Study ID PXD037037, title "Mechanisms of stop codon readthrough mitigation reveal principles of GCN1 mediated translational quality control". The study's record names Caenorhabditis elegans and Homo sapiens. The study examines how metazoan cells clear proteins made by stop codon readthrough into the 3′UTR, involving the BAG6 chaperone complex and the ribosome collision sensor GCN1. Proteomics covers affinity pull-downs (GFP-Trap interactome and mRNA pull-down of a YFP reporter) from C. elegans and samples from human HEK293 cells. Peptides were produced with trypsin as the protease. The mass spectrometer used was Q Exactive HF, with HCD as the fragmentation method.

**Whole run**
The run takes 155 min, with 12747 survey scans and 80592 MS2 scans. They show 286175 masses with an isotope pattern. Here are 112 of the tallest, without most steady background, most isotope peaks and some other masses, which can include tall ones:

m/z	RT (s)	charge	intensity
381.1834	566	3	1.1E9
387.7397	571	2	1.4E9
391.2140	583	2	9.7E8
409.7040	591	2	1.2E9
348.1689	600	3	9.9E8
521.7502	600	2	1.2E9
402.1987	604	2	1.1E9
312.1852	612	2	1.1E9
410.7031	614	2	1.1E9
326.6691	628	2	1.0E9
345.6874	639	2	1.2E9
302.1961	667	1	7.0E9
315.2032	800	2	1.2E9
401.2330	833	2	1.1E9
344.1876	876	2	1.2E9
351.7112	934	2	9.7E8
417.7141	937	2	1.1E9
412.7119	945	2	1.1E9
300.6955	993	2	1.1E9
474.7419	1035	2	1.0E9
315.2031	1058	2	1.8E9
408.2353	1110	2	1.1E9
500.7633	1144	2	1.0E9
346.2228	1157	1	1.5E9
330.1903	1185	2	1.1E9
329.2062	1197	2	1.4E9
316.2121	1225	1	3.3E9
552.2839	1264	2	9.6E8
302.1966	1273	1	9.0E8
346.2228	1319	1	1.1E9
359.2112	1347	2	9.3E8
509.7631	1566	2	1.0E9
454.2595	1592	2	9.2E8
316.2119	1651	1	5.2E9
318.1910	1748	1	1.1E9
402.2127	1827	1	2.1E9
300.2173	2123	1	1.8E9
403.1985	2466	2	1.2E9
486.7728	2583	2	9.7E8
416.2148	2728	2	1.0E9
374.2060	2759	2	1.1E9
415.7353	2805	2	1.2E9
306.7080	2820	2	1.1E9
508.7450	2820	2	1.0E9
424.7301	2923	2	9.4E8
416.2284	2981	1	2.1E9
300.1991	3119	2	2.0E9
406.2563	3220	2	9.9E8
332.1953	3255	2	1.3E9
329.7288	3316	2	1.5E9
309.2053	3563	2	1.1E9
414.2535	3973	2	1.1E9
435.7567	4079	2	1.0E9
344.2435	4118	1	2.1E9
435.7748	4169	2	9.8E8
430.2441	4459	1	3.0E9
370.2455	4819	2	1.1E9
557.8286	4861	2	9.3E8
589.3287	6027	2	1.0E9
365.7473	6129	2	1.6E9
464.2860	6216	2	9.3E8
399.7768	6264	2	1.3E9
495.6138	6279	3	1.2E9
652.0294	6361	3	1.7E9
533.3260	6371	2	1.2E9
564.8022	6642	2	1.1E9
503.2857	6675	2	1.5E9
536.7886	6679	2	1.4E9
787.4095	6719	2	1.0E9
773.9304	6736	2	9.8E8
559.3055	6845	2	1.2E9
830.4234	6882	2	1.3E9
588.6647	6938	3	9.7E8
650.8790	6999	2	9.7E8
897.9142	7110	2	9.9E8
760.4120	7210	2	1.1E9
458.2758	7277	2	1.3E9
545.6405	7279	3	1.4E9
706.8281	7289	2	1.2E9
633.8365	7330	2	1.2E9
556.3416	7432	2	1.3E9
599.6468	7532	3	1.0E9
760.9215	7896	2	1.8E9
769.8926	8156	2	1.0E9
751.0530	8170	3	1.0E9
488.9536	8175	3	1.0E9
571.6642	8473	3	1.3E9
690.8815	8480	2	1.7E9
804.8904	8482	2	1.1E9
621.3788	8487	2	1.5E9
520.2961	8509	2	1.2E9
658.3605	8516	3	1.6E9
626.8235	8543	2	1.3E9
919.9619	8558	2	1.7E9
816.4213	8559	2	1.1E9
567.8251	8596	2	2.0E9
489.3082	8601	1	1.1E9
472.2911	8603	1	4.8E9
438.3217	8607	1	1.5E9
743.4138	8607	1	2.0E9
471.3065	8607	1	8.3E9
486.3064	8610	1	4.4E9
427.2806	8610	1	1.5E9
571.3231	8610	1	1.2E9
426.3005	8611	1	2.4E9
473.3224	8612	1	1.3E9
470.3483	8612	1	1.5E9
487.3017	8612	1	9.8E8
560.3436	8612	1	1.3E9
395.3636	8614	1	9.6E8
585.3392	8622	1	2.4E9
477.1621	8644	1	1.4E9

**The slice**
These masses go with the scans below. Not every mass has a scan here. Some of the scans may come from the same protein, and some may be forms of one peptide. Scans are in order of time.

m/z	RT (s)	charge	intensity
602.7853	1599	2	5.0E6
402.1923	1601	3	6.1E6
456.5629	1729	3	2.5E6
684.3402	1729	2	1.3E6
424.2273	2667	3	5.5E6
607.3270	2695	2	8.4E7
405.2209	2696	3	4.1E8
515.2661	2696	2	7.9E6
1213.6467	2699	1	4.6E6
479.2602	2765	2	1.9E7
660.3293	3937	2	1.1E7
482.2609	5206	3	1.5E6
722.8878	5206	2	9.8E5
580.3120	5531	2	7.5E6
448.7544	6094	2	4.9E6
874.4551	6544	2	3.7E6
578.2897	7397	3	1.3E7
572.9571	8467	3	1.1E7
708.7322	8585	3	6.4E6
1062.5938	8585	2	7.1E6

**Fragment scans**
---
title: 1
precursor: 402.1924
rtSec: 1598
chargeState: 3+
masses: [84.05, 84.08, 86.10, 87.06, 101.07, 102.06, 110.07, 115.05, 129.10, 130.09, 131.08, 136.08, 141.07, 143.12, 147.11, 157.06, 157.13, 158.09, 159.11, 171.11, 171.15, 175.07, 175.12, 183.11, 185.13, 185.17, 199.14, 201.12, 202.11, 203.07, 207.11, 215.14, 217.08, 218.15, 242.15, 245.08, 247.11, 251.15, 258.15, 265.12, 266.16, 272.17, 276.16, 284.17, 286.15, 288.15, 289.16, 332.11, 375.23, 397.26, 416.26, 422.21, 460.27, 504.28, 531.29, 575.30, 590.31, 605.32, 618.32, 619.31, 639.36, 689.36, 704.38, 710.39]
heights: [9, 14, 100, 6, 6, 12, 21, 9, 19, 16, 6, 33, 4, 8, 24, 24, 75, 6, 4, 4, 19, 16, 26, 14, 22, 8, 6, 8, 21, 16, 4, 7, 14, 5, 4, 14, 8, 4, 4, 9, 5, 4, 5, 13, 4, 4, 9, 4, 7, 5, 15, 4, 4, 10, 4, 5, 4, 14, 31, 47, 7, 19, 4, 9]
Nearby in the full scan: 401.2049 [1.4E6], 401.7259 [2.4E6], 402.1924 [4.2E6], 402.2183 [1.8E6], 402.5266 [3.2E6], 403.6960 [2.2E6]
Annotation: 147.11 (y1 +K) | 284.17 (y2 +H) | 397.26 (y3 +L) | 639.36 (y5 +NQ) | 710.39 (y6 +A) | 203.07 (b2 +SD) | 332.11 (b3 +E) | 129.10 (y1-H2O) | 130.09 (y1-NH3) | 266.16 (y2-H2O) | 175.07 (a2) | 84.05 (imm E-H2O) | 84.08 (imm K-NH3) | 86.10 (imm L/I) | 87.06 (imm N) | 101.07 (imm Q) | 102.06 (imm E) | 110.07 (imm H) | 136.08 (imm Y)
Likeliest peptide: SDEYANQLHK 99%

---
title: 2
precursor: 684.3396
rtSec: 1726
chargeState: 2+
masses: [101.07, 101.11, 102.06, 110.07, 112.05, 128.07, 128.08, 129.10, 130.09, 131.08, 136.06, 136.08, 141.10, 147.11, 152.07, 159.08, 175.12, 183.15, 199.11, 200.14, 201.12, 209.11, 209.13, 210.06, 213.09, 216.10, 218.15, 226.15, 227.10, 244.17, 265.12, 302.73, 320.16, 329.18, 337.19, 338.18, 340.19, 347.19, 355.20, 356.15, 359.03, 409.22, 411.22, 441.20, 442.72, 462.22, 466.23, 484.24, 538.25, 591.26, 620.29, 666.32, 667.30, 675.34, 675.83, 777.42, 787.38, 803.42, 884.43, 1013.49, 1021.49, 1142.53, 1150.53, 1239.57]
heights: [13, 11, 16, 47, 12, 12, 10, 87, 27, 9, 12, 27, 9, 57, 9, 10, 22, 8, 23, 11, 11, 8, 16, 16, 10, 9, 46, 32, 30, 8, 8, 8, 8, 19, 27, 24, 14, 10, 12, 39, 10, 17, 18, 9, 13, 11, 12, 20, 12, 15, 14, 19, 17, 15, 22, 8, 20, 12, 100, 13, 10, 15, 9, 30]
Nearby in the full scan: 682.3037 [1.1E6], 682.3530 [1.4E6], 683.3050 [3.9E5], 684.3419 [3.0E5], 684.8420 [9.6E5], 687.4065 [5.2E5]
Annotation: 147.11 (y1 +K) | 218.15 (y2 +A) | 347.19 (y3 +E) | 462.22 (y4 +D) | 591.26 (y5 +E) | 787.38 (y7 +PV) | 884.43 (y8 +P) | 442.72 (y8²⁺) | 1013.49 (y9 +E) | 1142.53 (y10 +E) | 1239.57 (y11 +P) | 620.29 (y11²⁺) | 226.15 (b2 +KP) | 355.20 (b3 +E) | 484.24 (b4 +E) | 777.42 (b7 +PPV) | 1021.49 (b9 +ED) | 1150.53 (b10 +E) | 129.10 (y1-H2O) | 130.09 (y1-NH3) | 200.14 (y2-H2O) | 201.12 (y2-NH3) | 329.18 (y3-H2O) | 209.13 (b2-NH3) | 337.19 (b3-H2O) | 466.23 (b4-H2O) | 101.11 (a1) | 675.34 (parent-H2O²⁺) | 675.83 (parent-NH3²⁺) | 199.11 (int PE-CO) | 227.10 (int PE) | 356.15 (int PEE) | 441.20 (int PVED) | 538.25 (int PPVED) | 667.30 (int PPVEDE) | 102.06 (imm E)
Likeliest peptide: KPEEPPVEDEAK 99%

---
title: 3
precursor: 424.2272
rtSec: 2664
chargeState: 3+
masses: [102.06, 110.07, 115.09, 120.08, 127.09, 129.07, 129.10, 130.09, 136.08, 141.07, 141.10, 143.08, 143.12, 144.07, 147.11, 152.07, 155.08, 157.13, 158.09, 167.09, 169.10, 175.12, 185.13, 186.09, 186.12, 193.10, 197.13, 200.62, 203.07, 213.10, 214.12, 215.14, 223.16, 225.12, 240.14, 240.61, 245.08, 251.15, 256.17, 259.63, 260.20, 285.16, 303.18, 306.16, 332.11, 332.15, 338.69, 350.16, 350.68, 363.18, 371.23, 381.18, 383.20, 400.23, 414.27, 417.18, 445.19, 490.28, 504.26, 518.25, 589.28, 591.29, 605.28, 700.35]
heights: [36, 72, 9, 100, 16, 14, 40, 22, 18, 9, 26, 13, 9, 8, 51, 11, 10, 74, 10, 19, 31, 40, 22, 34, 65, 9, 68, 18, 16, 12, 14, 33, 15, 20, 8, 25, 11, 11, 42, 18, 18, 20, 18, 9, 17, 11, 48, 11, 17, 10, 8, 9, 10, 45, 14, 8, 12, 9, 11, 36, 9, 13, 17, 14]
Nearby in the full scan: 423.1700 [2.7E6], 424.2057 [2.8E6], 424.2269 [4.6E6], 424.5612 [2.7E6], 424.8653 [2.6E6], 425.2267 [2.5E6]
Annotation: 213.10 (y1 +H(+57.02)) | 350.16 (y2 +H) | 518.25 (y4 +PA) | 259.63 (y4²⁺) | 589.28 (y5 +A) | 185.13 (b2 +AI) | 256.17 (b3 +A) | 332.15 (y2-H2O) | 157.13 (a2) | 214.12 (int AAA) | 240.14 (int AAP) | 285.16 (int ANV) | 306.16 (int PAH) | 110.07 (imm H)
Likeliest peptide: AIANVAAAAPAHH(+57.02) 70%

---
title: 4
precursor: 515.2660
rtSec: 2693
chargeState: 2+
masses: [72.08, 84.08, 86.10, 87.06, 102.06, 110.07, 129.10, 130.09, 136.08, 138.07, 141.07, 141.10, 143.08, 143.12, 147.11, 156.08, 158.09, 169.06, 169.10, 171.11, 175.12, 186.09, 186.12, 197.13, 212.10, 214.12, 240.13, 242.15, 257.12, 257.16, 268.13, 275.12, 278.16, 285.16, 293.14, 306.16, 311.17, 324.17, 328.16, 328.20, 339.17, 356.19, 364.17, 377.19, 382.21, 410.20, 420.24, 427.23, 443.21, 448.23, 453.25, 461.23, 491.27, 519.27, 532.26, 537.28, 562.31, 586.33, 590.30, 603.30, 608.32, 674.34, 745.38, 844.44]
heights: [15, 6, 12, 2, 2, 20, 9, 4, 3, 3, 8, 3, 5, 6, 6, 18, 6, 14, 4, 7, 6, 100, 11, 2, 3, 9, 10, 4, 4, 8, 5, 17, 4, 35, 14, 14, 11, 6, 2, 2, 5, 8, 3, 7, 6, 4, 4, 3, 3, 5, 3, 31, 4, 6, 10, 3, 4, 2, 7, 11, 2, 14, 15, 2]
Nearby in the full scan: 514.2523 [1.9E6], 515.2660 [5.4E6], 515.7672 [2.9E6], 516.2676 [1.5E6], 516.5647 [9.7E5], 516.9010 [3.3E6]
Annotation: 156.08 (y1 +H) | 293.14 (y2 +H) | 364.17 (y3 +A) | 461.23 (y4 +P) | 532.26 (y5 +A) | 603.30 (y6 +A) | 674.34 (y7 +A) | 745.38 (y8 +A) | 844.44 (y9 +V) | 186.09 (b2 +AN) | 285.16 (b3 +V) | 356.19 (b4 +A) | 427.23 (b5 +A) | 138.07 (y1-H2O) | 275.12 (y2-H2O) | 443.21 (y4-H2O) | 169.06 (b2-NH3) | 268.13 (b3-NH3) | 339.17 (b4-NH3) | 410.20 (b5-NH3) | 158.09 (a2) | 257.16 (a3) | 328.20 (a4) | 141.10 (int AP-CO) | 143.08 (int AA) | 143.12 (int VA-CO) | 169.10 (int AP) | 171.11 (int VA) | 186.12 (int NV-CO) | 214.12 (int NV) | 240.13 (int AAP) | 242.15 (int VAA) | 306.16 (int PAH) | 311.17 (int AAAP) | 377.19 (int APAH) | 72.08 (imm V) | 87.06 (imm N) | 110.07 (imm H)
Likeliest peptide: ANVAAAAPAHH 99%

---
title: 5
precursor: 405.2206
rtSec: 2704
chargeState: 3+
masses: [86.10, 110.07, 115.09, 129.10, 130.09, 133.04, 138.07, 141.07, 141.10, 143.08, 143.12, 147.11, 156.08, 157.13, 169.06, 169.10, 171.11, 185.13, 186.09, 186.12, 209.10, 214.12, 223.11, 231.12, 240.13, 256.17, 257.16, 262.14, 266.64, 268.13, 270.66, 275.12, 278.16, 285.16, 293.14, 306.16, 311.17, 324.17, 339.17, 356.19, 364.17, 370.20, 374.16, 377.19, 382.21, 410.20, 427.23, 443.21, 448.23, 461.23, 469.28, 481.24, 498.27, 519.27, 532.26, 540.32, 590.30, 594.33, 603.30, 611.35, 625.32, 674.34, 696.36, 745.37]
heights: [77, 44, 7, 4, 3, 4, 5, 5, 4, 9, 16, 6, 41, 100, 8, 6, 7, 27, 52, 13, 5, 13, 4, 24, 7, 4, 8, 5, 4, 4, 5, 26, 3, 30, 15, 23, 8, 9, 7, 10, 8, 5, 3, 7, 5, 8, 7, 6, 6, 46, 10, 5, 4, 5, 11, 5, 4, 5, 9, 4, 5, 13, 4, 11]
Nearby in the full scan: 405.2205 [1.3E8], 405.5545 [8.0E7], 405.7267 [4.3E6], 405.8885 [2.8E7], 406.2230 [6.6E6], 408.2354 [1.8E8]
Against scan 4, the neutral mass is about 184.12 Da heavier. The two peak together, so the shorter may have broken off the longer in the ion source. Recurring here: that scan's y1, y2, y3, y4, y5, y6, y7 and y8. Shifted by that mass: scan 4's b3 to 469.28 (b5 here), b4 to 540.32 (b6 here), b5 to 611.35 (b7 here).
Annotation: 156.08 (y1 +H) | 293.14 (y2 +H) | 364.17 (y3 +A) | 461.23 (y4 +P) | 231.12 (y4²⁺) | 532.26 (y5 +A) | 266.64 (y5²⁺) | 603.30 (y6 +A) | 674.34 (y7 +A) | 745.37 (y8 +A) | 185.13 (b2 +AI) | 256.17 (b3 +A) | 469.28 (b5 +NV) | 540.32 (b6 +A) | 611.35 (b7 +A) | 138.07 (y1-H2O) | 275.12 (y2-H2O) | 443.21 (y4-H2O) | 594.33 (b7-NH3) | 157.13 (a2) | 115.09 (int AA-CO) | 141.10 (int AP-CO) | 143.08 (int AA) | 143.12 (int VA-CO) | 169.10 (int AP) | 171.11 (int VA) | 186.09 (int AN) | 186.12 (int NV-CO) | 209.10 (int AH) | 214.12 (int NV) | 240.13 (int AAP) | 285.16 (int ANV) | 306.16 (int PAH) | 311.17 (int AAAP) | 356.19 (int ANVA) | 377.19 (int APAH) | 86.10 (imm L/I) | 110.07 (imm H)
Likeliest peptide: AIANVAAAAPAHH 99%

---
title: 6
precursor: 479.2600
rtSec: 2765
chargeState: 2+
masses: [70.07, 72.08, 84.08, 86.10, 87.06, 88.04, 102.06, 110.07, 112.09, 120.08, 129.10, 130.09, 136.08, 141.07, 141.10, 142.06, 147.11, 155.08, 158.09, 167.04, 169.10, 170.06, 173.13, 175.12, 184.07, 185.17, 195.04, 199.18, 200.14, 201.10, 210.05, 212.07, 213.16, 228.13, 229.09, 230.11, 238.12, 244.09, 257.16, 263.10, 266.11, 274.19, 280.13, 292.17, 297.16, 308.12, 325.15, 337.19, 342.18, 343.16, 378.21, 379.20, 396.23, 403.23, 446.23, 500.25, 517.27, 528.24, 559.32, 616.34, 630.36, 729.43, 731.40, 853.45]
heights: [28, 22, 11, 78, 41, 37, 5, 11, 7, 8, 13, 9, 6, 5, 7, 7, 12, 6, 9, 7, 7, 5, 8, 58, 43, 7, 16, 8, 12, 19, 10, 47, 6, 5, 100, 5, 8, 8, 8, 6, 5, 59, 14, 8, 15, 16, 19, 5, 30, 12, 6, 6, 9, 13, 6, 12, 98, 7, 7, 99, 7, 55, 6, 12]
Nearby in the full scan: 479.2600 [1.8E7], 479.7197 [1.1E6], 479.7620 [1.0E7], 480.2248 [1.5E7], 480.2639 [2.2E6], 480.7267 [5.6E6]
Annotation: 175.12 (y1 +R) | 274.19 (y2 +V) | 403.23 (y3 +E) | 517.27 (y4 +N) | 616.34 (y5 +V) | 729.43 (y6 +L) | 229.09 (b2 +NN) | 342.18 (b3 +L) | 158.09 (y1-NH3) | 257.16 (y2-NH3) | 500.25 (y4-NH3) | 212.07 (b2-NH3) | 325.15 (b3-NH3) | 87.06 (a1) | 201.10 (a2) | 185.17 (int LV-CO) | 200.14 (int NL-CO) | 213.16 (int LV) | 228.13 (int NL) | 244.09 (int NE) | 343.16 (int VNE) | 72.08 (imm V) | 86.10 (imm L/I) | 102.06 (imm E) | 112.09 (imm R-NH3)
Likeliest peptide: NNLVNEVR 99%

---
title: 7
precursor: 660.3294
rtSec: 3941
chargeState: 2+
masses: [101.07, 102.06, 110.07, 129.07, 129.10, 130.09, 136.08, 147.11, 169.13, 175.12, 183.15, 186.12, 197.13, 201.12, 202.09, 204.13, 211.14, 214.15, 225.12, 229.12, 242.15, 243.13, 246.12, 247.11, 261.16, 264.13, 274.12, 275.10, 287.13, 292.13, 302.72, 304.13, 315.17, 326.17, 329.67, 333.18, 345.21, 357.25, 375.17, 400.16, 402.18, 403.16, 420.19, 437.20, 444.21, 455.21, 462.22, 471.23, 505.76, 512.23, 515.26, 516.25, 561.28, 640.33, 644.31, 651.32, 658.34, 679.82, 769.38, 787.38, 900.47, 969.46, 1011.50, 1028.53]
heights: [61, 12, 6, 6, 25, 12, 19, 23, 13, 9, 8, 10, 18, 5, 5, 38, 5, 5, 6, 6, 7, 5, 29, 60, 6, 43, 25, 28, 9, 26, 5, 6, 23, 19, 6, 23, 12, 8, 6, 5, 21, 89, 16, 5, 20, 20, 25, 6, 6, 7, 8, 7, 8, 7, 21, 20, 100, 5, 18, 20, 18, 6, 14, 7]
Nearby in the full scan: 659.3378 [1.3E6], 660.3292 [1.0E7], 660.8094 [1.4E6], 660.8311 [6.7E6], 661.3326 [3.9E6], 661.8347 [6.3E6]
Annotation: 147.11 (y1 +K) | 204.13 (y2 +G) | 333.18 (y3 +E) | 462.22 (y4 +E) | 561.28 (y5 +V) | 658.34 (y6 +P) | 329.67 (y6²⁺) | 787.38 (y7 +E) | 900.47 (y8 +L) | 1028.53 (y9 +Q) | 292.13 (b2 +QY) | 420.19 (b3 +Q) | 129.10 (y1-H2O) | 130.09 (y1-NH3) | 186.12 (y2-H2O) | 315.17 (y3-H2O) | 444.21 (y4-H2O) | 640.33 (y6-H2O) | 769.38 (y7-H2O) | 1011.50 (y9-NH3) | 505.76 (y9-H2O²⁺) | 274.12 (b2-H2O) | 275.10 (b2-NH3) | 402.18 (b3-H2O) | 403.16 (b3-NH3) | 515.26 (b4-H2O) | 516.25 (b4-NH3) | 644.31 (b5-H2O) | 969.46 (b8-H2O) | 101.07 (a1) | 264.13 (a2) | 651.32 (parent-H2O²⁺) | 169.13 (int PV-CO) | 197.13 (int PV) | 201.12 (int VE-CO) | 214.15 (int QL-CO) | 225.12 (int LE-H2O) | 229.12 (int VE) | 242.15 (int QL) | 243.13 (int LE) | 326.17 (int EPV) | 455.21 (int EPVE) | 102.06 (imm E) | 136.08 (imm Y)
Likeliest peptide: QYQLEPVEEGK 99%

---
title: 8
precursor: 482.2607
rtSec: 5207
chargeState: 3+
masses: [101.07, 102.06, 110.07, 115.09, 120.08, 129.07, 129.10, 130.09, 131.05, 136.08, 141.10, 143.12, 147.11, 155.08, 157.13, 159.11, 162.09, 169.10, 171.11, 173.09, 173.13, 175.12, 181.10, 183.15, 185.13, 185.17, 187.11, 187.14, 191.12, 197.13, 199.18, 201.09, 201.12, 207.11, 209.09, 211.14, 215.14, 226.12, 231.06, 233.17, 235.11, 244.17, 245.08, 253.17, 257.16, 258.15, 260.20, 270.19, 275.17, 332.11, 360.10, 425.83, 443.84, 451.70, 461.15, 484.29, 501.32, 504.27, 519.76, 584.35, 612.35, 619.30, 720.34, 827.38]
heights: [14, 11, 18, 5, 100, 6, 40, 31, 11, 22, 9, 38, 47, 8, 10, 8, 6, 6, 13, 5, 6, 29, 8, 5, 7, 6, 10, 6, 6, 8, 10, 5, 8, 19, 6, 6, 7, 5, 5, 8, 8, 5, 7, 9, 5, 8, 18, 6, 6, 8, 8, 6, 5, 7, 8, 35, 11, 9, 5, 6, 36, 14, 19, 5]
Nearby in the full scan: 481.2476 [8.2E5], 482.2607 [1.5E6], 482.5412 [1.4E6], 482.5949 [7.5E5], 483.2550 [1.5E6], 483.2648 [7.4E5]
Annotation: 147.11 (y1 +K) | 260.20 (y2 +L) | 504.27 (y4 +DE) | 619.30 (y5 +D) | 720.34 (y6 +T) | 270.19 (b2 +IR) | 484.29 (b4 +VD) | 612.35 (b5 +Q) | 129.10 (y1-H2O) | 130.09 (y1-NH3) | 253.17 (b2-NH3) | 519.76 (b9-H2O²⁺) | 584.35 (a5) | 332.11 (int TDD) | 360.10 (int DDE) | 461.15 (int TDDE) | 101.07 (imm Q) | 102.06 (imm E)
Likeliest peptide: IRVDQLTDDELK 99%

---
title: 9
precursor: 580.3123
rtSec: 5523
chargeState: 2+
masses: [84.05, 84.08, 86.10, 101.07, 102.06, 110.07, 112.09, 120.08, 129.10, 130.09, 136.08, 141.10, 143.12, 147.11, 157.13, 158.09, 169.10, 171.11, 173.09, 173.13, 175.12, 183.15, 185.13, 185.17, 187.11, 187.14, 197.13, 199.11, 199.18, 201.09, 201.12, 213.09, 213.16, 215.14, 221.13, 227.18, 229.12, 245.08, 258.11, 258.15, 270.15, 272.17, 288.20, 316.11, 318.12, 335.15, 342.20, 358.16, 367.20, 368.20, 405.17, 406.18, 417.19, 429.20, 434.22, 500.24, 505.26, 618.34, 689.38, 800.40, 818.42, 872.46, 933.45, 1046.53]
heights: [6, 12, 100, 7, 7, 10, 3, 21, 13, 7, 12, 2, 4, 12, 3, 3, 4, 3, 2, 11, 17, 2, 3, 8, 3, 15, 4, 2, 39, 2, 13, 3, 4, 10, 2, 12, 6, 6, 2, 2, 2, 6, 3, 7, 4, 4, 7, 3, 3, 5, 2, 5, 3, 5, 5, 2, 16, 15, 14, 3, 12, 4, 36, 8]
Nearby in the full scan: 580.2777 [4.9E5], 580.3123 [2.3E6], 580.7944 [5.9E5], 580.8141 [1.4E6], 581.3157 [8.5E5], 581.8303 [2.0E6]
Annotation: 175.12 (y1 +R) | 335.15 (y2 +C(+57.02)) | 505.26 (y4 +AV) | 618.34 (y5 +L) | 689.38 (y6 +A) | 818.42 (y7 +E) | 933.45 (y8 +D) | 1046.53 (y9 +L) | 227.18 (b2 +IL) | 342.20 (b3 +D) | 158.09 (y1-NH3) | 318.12 (y2-NH3) | 417.19 (y3-NH3) | 199.18 (a2) | 143.12 (int AV-CO) | 157.13 (int AL-CO) | 171.11 (int AV) | 173.09 (int EA-CO) | 185.13 (int AL) | 201.09 (int EA) | 201.12 (int LD-CO) | 229.12 (int LD) | 245.08 (int DE) | 316.11 (int DEA) | 358.16 (int LDE) | 429.20 (int LDEA) | 84.05 (imm E-H2O) | 86.10 (imm L/I) | 102.06 (imm E) | 112.09 (imm R-NH3)
Likeliest peptide: ILDEALAVC(+57.02)R 99%

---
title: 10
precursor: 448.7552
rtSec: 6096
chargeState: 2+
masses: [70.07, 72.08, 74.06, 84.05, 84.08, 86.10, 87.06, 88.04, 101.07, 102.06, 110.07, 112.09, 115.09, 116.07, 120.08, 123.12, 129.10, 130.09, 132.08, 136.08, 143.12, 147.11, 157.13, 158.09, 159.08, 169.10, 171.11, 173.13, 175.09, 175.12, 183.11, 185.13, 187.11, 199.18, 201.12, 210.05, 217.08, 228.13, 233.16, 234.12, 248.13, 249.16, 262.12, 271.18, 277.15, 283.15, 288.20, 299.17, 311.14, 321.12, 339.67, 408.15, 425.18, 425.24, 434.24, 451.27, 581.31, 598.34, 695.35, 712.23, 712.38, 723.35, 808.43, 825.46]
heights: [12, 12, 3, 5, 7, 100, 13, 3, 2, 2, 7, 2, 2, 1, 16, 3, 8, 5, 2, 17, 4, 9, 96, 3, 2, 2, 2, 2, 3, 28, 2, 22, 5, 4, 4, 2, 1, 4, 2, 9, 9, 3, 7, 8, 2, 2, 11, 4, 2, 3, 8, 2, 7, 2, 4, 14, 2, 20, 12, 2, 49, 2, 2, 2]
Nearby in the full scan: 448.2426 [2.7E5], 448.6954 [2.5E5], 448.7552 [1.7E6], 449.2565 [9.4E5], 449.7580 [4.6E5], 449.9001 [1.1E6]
Annotation: 175.12 (y1 +R) | 288.20 (y2 +L) | 451.27 (y3 +Y) | 598.34 (y4 +F) | 712.38 (y5 +N) | 825.46 (y6 +L) | 185.13 (b2 +AL) | 299.17 (b3 +N) | 158.09 (y1-NH3) | 434.24 (y3-NH3) | 581.31 (y4-NH3) | 695.35 (y5-NH3) | 808.43 (y6-NH3) | 157.13 (a2) | 271.18 (a3) | 228.13 (int LN) | 234.12 (int NF-CO) | 249.16 (int YL-CO) | 262.12 (int NF) | 277.15 (int YL) | 283.15 (int FY-CO) | 311.14 (int FY) | 425.18 (int NFY) | 86.10 (imm L/I) | 87.06 (imm N) | 112.09 (imm R-NH3) | 120.08 (imm F) | 136.08 (imm Y)
Likeliest peptide: ALNFYLR 99%

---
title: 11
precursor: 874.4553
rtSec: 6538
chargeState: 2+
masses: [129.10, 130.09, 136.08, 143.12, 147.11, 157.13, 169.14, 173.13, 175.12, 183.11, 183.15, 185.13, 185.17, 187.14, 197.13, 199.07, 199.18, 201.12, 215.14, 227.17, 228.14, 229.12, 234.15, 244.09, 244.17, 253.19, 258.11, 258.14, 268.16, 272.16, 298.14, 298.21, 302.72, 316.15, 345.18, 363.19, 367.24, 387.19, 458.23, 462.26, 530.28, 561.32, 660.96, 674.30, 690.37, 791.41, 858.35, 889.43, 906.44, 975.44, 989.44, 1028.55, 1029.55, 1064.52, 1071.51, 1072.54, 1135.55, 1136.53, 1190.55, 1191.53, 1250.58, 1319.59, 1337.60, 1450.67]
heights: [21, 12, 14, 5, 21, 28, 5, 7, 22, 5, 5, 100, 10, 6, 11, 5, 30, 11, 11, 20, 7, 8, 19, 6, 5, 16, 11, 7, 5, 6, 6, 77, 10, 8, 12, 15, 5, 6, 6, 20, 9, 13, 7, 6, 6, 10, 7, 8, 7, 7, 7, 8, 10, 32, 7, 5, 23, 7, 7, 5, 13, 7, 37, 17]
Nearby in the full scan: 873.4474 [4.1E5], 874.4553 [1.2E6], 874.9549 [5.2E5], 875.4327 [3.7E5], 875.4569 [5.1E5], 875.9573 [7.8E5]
Annotation: 147.11 (y1 +K) | 234.15 (y2 +S) | 363.19 (y3 +E) | 462.26 (y4 +V) | 561.32 (y5 +V) | 690.37 (y6 +E) | 791.41 (y7 +T) | 906.44 (y8 +D) | 1064.52 (y10 +GT) | 1135.55 (y11 +A) | 1250.58 (y12 +D) | 1337.60 (y13 +S) | 185.13 (b2 +AL) | 298.21 (b3 +L) | 129.10 (y1-H2O) | 130.09 (y1-NH3) | 345.18 (y3-H2O) | 1319.59 (y13-H2O) | 157.13 (a2) | 173.13 (int LS-CO) | 183.11 (int LS-H2O) | 199.18 (int LL-CO) | 201.12 (int LS) | 227.17 (int LL) | 229.12 (int EV) | 244.09 (int DAG) | 298.14 (int LSD-H2O) | 316.15 (int LSD)
Likeliest peptide: ALLLSDAGTDTEVVESK 99%

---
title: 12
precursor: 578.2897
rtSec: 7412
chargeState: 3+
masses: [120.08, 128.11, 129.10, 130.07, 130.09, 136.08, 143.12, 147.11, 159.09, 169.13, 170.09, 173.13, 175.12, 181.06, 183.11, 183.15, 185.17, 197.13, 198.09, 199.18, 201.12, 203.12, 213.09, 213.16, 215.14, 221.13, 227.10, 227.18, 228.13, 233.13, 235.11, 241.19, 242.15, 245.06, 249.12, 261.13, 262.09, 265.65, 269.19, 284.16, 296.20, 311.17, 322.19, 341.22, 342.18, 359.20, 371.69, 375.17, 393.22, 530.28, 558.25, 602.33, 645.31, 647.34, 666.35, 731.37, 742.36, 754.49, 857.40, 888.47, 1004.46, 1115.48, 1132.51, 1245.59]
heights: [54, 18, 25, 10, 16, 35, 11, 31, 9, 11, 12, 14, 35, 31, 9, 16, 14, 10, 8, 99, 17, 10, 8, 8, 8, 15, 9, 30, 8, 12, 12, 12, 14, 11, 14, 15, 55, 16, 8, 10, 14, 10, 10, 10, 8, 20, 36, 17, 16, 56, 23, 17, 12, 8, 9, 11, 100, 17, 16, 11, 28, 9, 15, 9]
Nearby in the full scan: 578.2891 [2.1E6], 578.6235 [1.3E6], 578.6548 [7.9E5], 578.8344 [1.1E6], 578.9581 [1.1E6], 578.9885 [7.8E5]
Annotation: 175.12 (y1 +R) | 322.19 (y2 +F) | 393.22 (y3 +A) | 530.28 (y4 +H) | 265.65 (y4²⁺) | 645.31 (y5 +D) | 742.36 (y6 +P) | 371.69 (y6²⁺) | 857.40 (y7 +D) | 1004.46 (y8 +F) | 1132.51 (y9 +Q) | 227.18 (b2 +LI) | 341.22 (b3 +N) | 1115.48 (y9-NH3) | 558.25 (y9-NH3²⁺) | 199.18 (a2) | 213.09 (int DP) | 228.13 (int IN) | 233.13 (int M(+15.99)L-CO) | 242.15 (int LQ) | 261.13 (int M(+15.99)L) | 262.09 (int NM(+15.99)) | 375.17 (int INM(+15.99)) | 120.08 (imm F)
Likeliest peptide: LINM(+15.99)LQFDPDHAFR 99%

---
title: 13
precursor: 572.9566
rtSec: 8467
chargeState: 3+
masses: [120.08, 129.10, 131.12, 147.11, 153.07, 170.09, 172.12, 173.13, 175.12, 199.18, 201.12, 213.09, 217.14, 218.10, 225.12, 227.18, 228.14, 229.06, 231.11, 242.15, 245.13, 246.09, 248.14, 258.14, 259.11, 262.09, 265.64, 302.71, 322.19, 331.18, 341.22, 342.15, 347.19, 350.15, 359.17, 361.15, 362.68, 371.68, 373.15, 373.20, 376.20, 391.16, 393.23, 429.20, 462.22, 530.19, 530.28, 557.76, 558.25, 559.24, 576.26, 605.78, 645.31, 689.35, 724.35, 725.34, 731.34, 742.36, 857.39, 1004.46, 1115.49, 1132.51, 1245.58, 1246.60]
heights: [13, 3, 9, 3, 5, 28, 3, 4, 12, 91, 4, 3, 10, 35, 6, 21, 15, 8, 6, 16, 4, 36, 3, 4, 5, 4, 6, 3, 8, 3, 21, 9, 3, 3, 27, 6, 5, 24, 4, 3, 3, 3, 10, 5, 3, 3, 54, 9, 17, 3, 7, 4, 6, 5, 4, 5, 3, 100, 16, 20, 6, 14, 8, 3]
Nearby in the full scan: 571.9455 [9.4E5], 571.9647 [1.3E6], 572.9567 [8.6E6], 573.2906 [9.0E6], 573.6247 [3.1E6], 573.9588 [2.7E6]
Against scan 12, this peptide measures about 16.00 Da lighter. Shared peaks include that scan's y4, y4²⁺, y5, y6, y6²⁺, y7, y8 and y9.
Annotation: 175.12 (y1 +R) | 322.19 (y2 +F) | 393.23 (y3 +A) | 530.28 (y4 +H) | 265.64 (y4²⁺) | 645.31 (y5 +D) | 742.36 (y6 +P) | 371.68 (y6²⁺) | 857.39 (y7 +D) | 429.20 (y7²⁺) | 1004.46 (y8 +F) | 1132.51 (y9 +Q) | 227.18 (b2 +LI) | 341.22 (b3 +N) | 376.20 (y3-NH3) | 724.35 (y6-H2O) | 725.34 (y6-NH3) | 362.68 (y6-H2O²⁺) | 1115.49 (y9-NH3) | 557.76 (y9-H2O²⁺) | 558.25 (y9-NH3²⁺) | 199.18 (a2) | 213.09 (int DP) | 217.14 (int ML-CO) | 218.10 (int NM-CO) | 228.14 (int IN) | 242.15 (int LQ) | 245.13 (int ML) | 246.09 (int NM) | 350.15 (int PDH) | 359.17 (int INM) | 391.16 (int QFD) | 120.08 (imm F)
Likeliest peptide: LINMLQFDPDHAFR 99%

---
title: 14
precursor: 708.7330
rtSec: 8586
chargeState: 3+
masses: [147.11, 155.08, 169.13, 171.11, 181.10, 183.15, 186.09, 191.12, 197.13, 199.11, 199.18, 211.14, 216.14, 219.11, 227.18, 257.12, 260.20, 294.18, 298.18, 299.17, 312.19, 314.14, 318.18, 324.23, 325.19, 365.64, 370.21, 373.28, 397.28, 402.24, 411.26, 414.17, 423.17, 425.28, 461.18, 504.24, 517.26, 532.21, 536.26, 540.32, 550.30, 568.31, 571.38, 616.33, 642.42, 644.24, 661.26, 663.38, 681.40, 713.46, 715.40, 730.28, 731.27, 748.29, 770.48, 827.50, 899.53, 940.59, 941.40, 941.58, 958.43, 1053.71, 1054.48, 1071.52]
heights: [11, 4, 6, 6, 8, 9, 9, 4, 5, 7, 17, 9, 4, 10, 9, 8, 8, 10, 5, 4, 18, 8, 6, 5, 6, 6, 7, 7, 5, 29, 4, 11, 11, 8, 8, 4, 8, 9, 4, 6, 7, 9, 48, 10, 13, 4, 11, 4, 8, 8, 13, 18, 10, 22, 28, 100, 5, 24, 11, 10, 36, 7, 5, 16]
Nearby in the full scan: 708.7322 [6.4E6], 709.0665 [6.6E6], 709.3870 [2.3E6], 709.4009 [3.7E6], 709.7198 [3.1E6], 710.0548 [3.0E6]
Annotation: 147.11 (y1 +K) | 260.20 (y2 +L) | 373.28 (y3 +L) | 571.38 (y5 +PT) | 642.42 (y6 +A) | 713.46 (y7 +A) | 770.48 (y8 +G) | 827.50 (y9 +G) | 186.09 (b2 +NA) | 461.18 (b4 +QM(+15.99)) | 661.26 (b6 +AE) | 748.29 (b7 +S) | 958.43 (b9 +PL) | 1071.52 (b10 +L) | 644.24 (b6-NH3) | 730.28 (b7-H2O) | 731.27 (b7-NH3) | 941.40 (b9-NH3) | 1054.48 (b10-NH3) | 171.11 (int IG) | 181.10 (int PT-H2O) | 183.15 (int PL-CO) | 199.11 (int PT) | 199.18 (int LL-CO) | 211.14 (int PL) | 227.18 (int LL) | 257.12 (int GGAA) | 294.18 (int PTL-H2O) | 298.18 (int SPL) | 299.17 (int IGGA) | 312.19 (int PTL) | 324.23 (int PLL) | 397.28 (int LLIG) | 411.26 (int SPLL) | 425.28 (int PTLL)
Likeliest peptide: NAQM(+15.99)AESPLLLIGGAAPTLLK 99%

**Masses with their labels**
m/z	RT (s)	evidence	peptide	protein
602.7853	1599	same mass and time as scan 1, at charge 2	SDEYANQLHK	Ribosome assembly factor mrt4 (Q19302)
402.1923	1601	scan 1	SDEYANQLHK	Ribosome assembly factor mrt4 (Q19302)
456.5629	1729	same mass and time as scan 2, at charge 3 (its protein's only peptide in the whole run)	KPEEPPVEDEAK	Uncharacterized protein (Q95XQ6) (rests on one peptide)
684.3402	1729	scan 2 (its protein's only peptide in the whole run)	KPEEPPVEDEAK	Uncharacterized protein (Q95XQ6) (rests on one peptide)
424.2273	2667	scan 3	AIANVAAAAPAHH(+57.02) (uncertain)	ATP synthase subunit e, mitochondrial (Q9XU97), if the peptide is right
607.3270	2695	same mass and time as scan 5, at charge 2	AIANVAAAAPAHH	ATP synthase subunit e, mitochondrial (Q9XU97)
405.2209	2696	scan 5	AIANVAAAAPAHH	ATP synthase subunit e, mitochondrial (Q9XU97)
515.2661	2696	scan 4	ANVAAAAPAHH	ATP synthase subunit e, mitochondrial (Q9XU97)
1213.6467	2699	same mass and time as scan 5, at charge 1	AIANVAAAAPAHH	ATP synthase subunit e, mitochondrial (Q9XU97)
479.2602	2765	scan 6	NNLVNEVR	Ribosome assembly factor mrt4 (Q19302)
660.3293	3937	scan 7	QYQLEPVEEGK	emb-8
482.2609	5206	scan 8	IRVDQLTDDELK	Midasin (L8E6W9)
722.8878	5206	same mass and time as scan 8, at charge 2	IRVDQLTDDELK	Midasin (L8E6W9)
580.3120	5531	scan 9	ILDEALAVC(+57.02)R	T26C12.1
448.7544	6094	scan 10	ALNFYLR	T26C12.1
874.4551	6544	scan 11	ALLLSDAGTDTEVVESK	Midasin (L8E6W9)
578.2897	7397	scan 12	LINM(+15.99)LQFDPDHAFR	emb-8
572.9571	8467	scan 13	LINMLQFDPDHAFR	emb-8
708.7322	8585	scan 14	NAQM(+15.99)AESPLLLIGGAAPTLLK	T26C12.1
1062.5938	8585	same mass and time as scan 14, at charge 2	NAQM(+15.99)AESPLLLIGGAAPTLLK	T26C12.1

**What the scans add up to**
- Scans 1 and 6: 2 peptides of Ribosome assembly factor mrt4 (CELE_F10E7.5, Q19302). These scans cover residues 24-31 and 83-92 of its 220 residues.
- Scans 4 and 5: 2 peptides of ATP synthase subunit e, mitochondrial (CELE_F44E5.1, Q9XU97). These scans cover residues 66-78 of its 78 residues. Scan 3 may belong here too.
- Scans 7, 12 and 13: 2 peptides of NADPH--cytochrome P450 reductase (emb-8, Q09590). These scans cover residues 237-247 and 326-339 of its 662 residues.
- Scans 8 and 11: 2 peptides of Midasin (CELE_F55F10.1, L8E6W9). These scans cover residues 214-225 and 1131-1147 of its 4362 residues.
- Scans 9, 10 and 14: 3 peptides of 2-hydroxyacyl-CoA lyase 2 (T26C12.1, O61856). These scans cover residues 139-159, 240-246 and 607-616 of its 640 residues.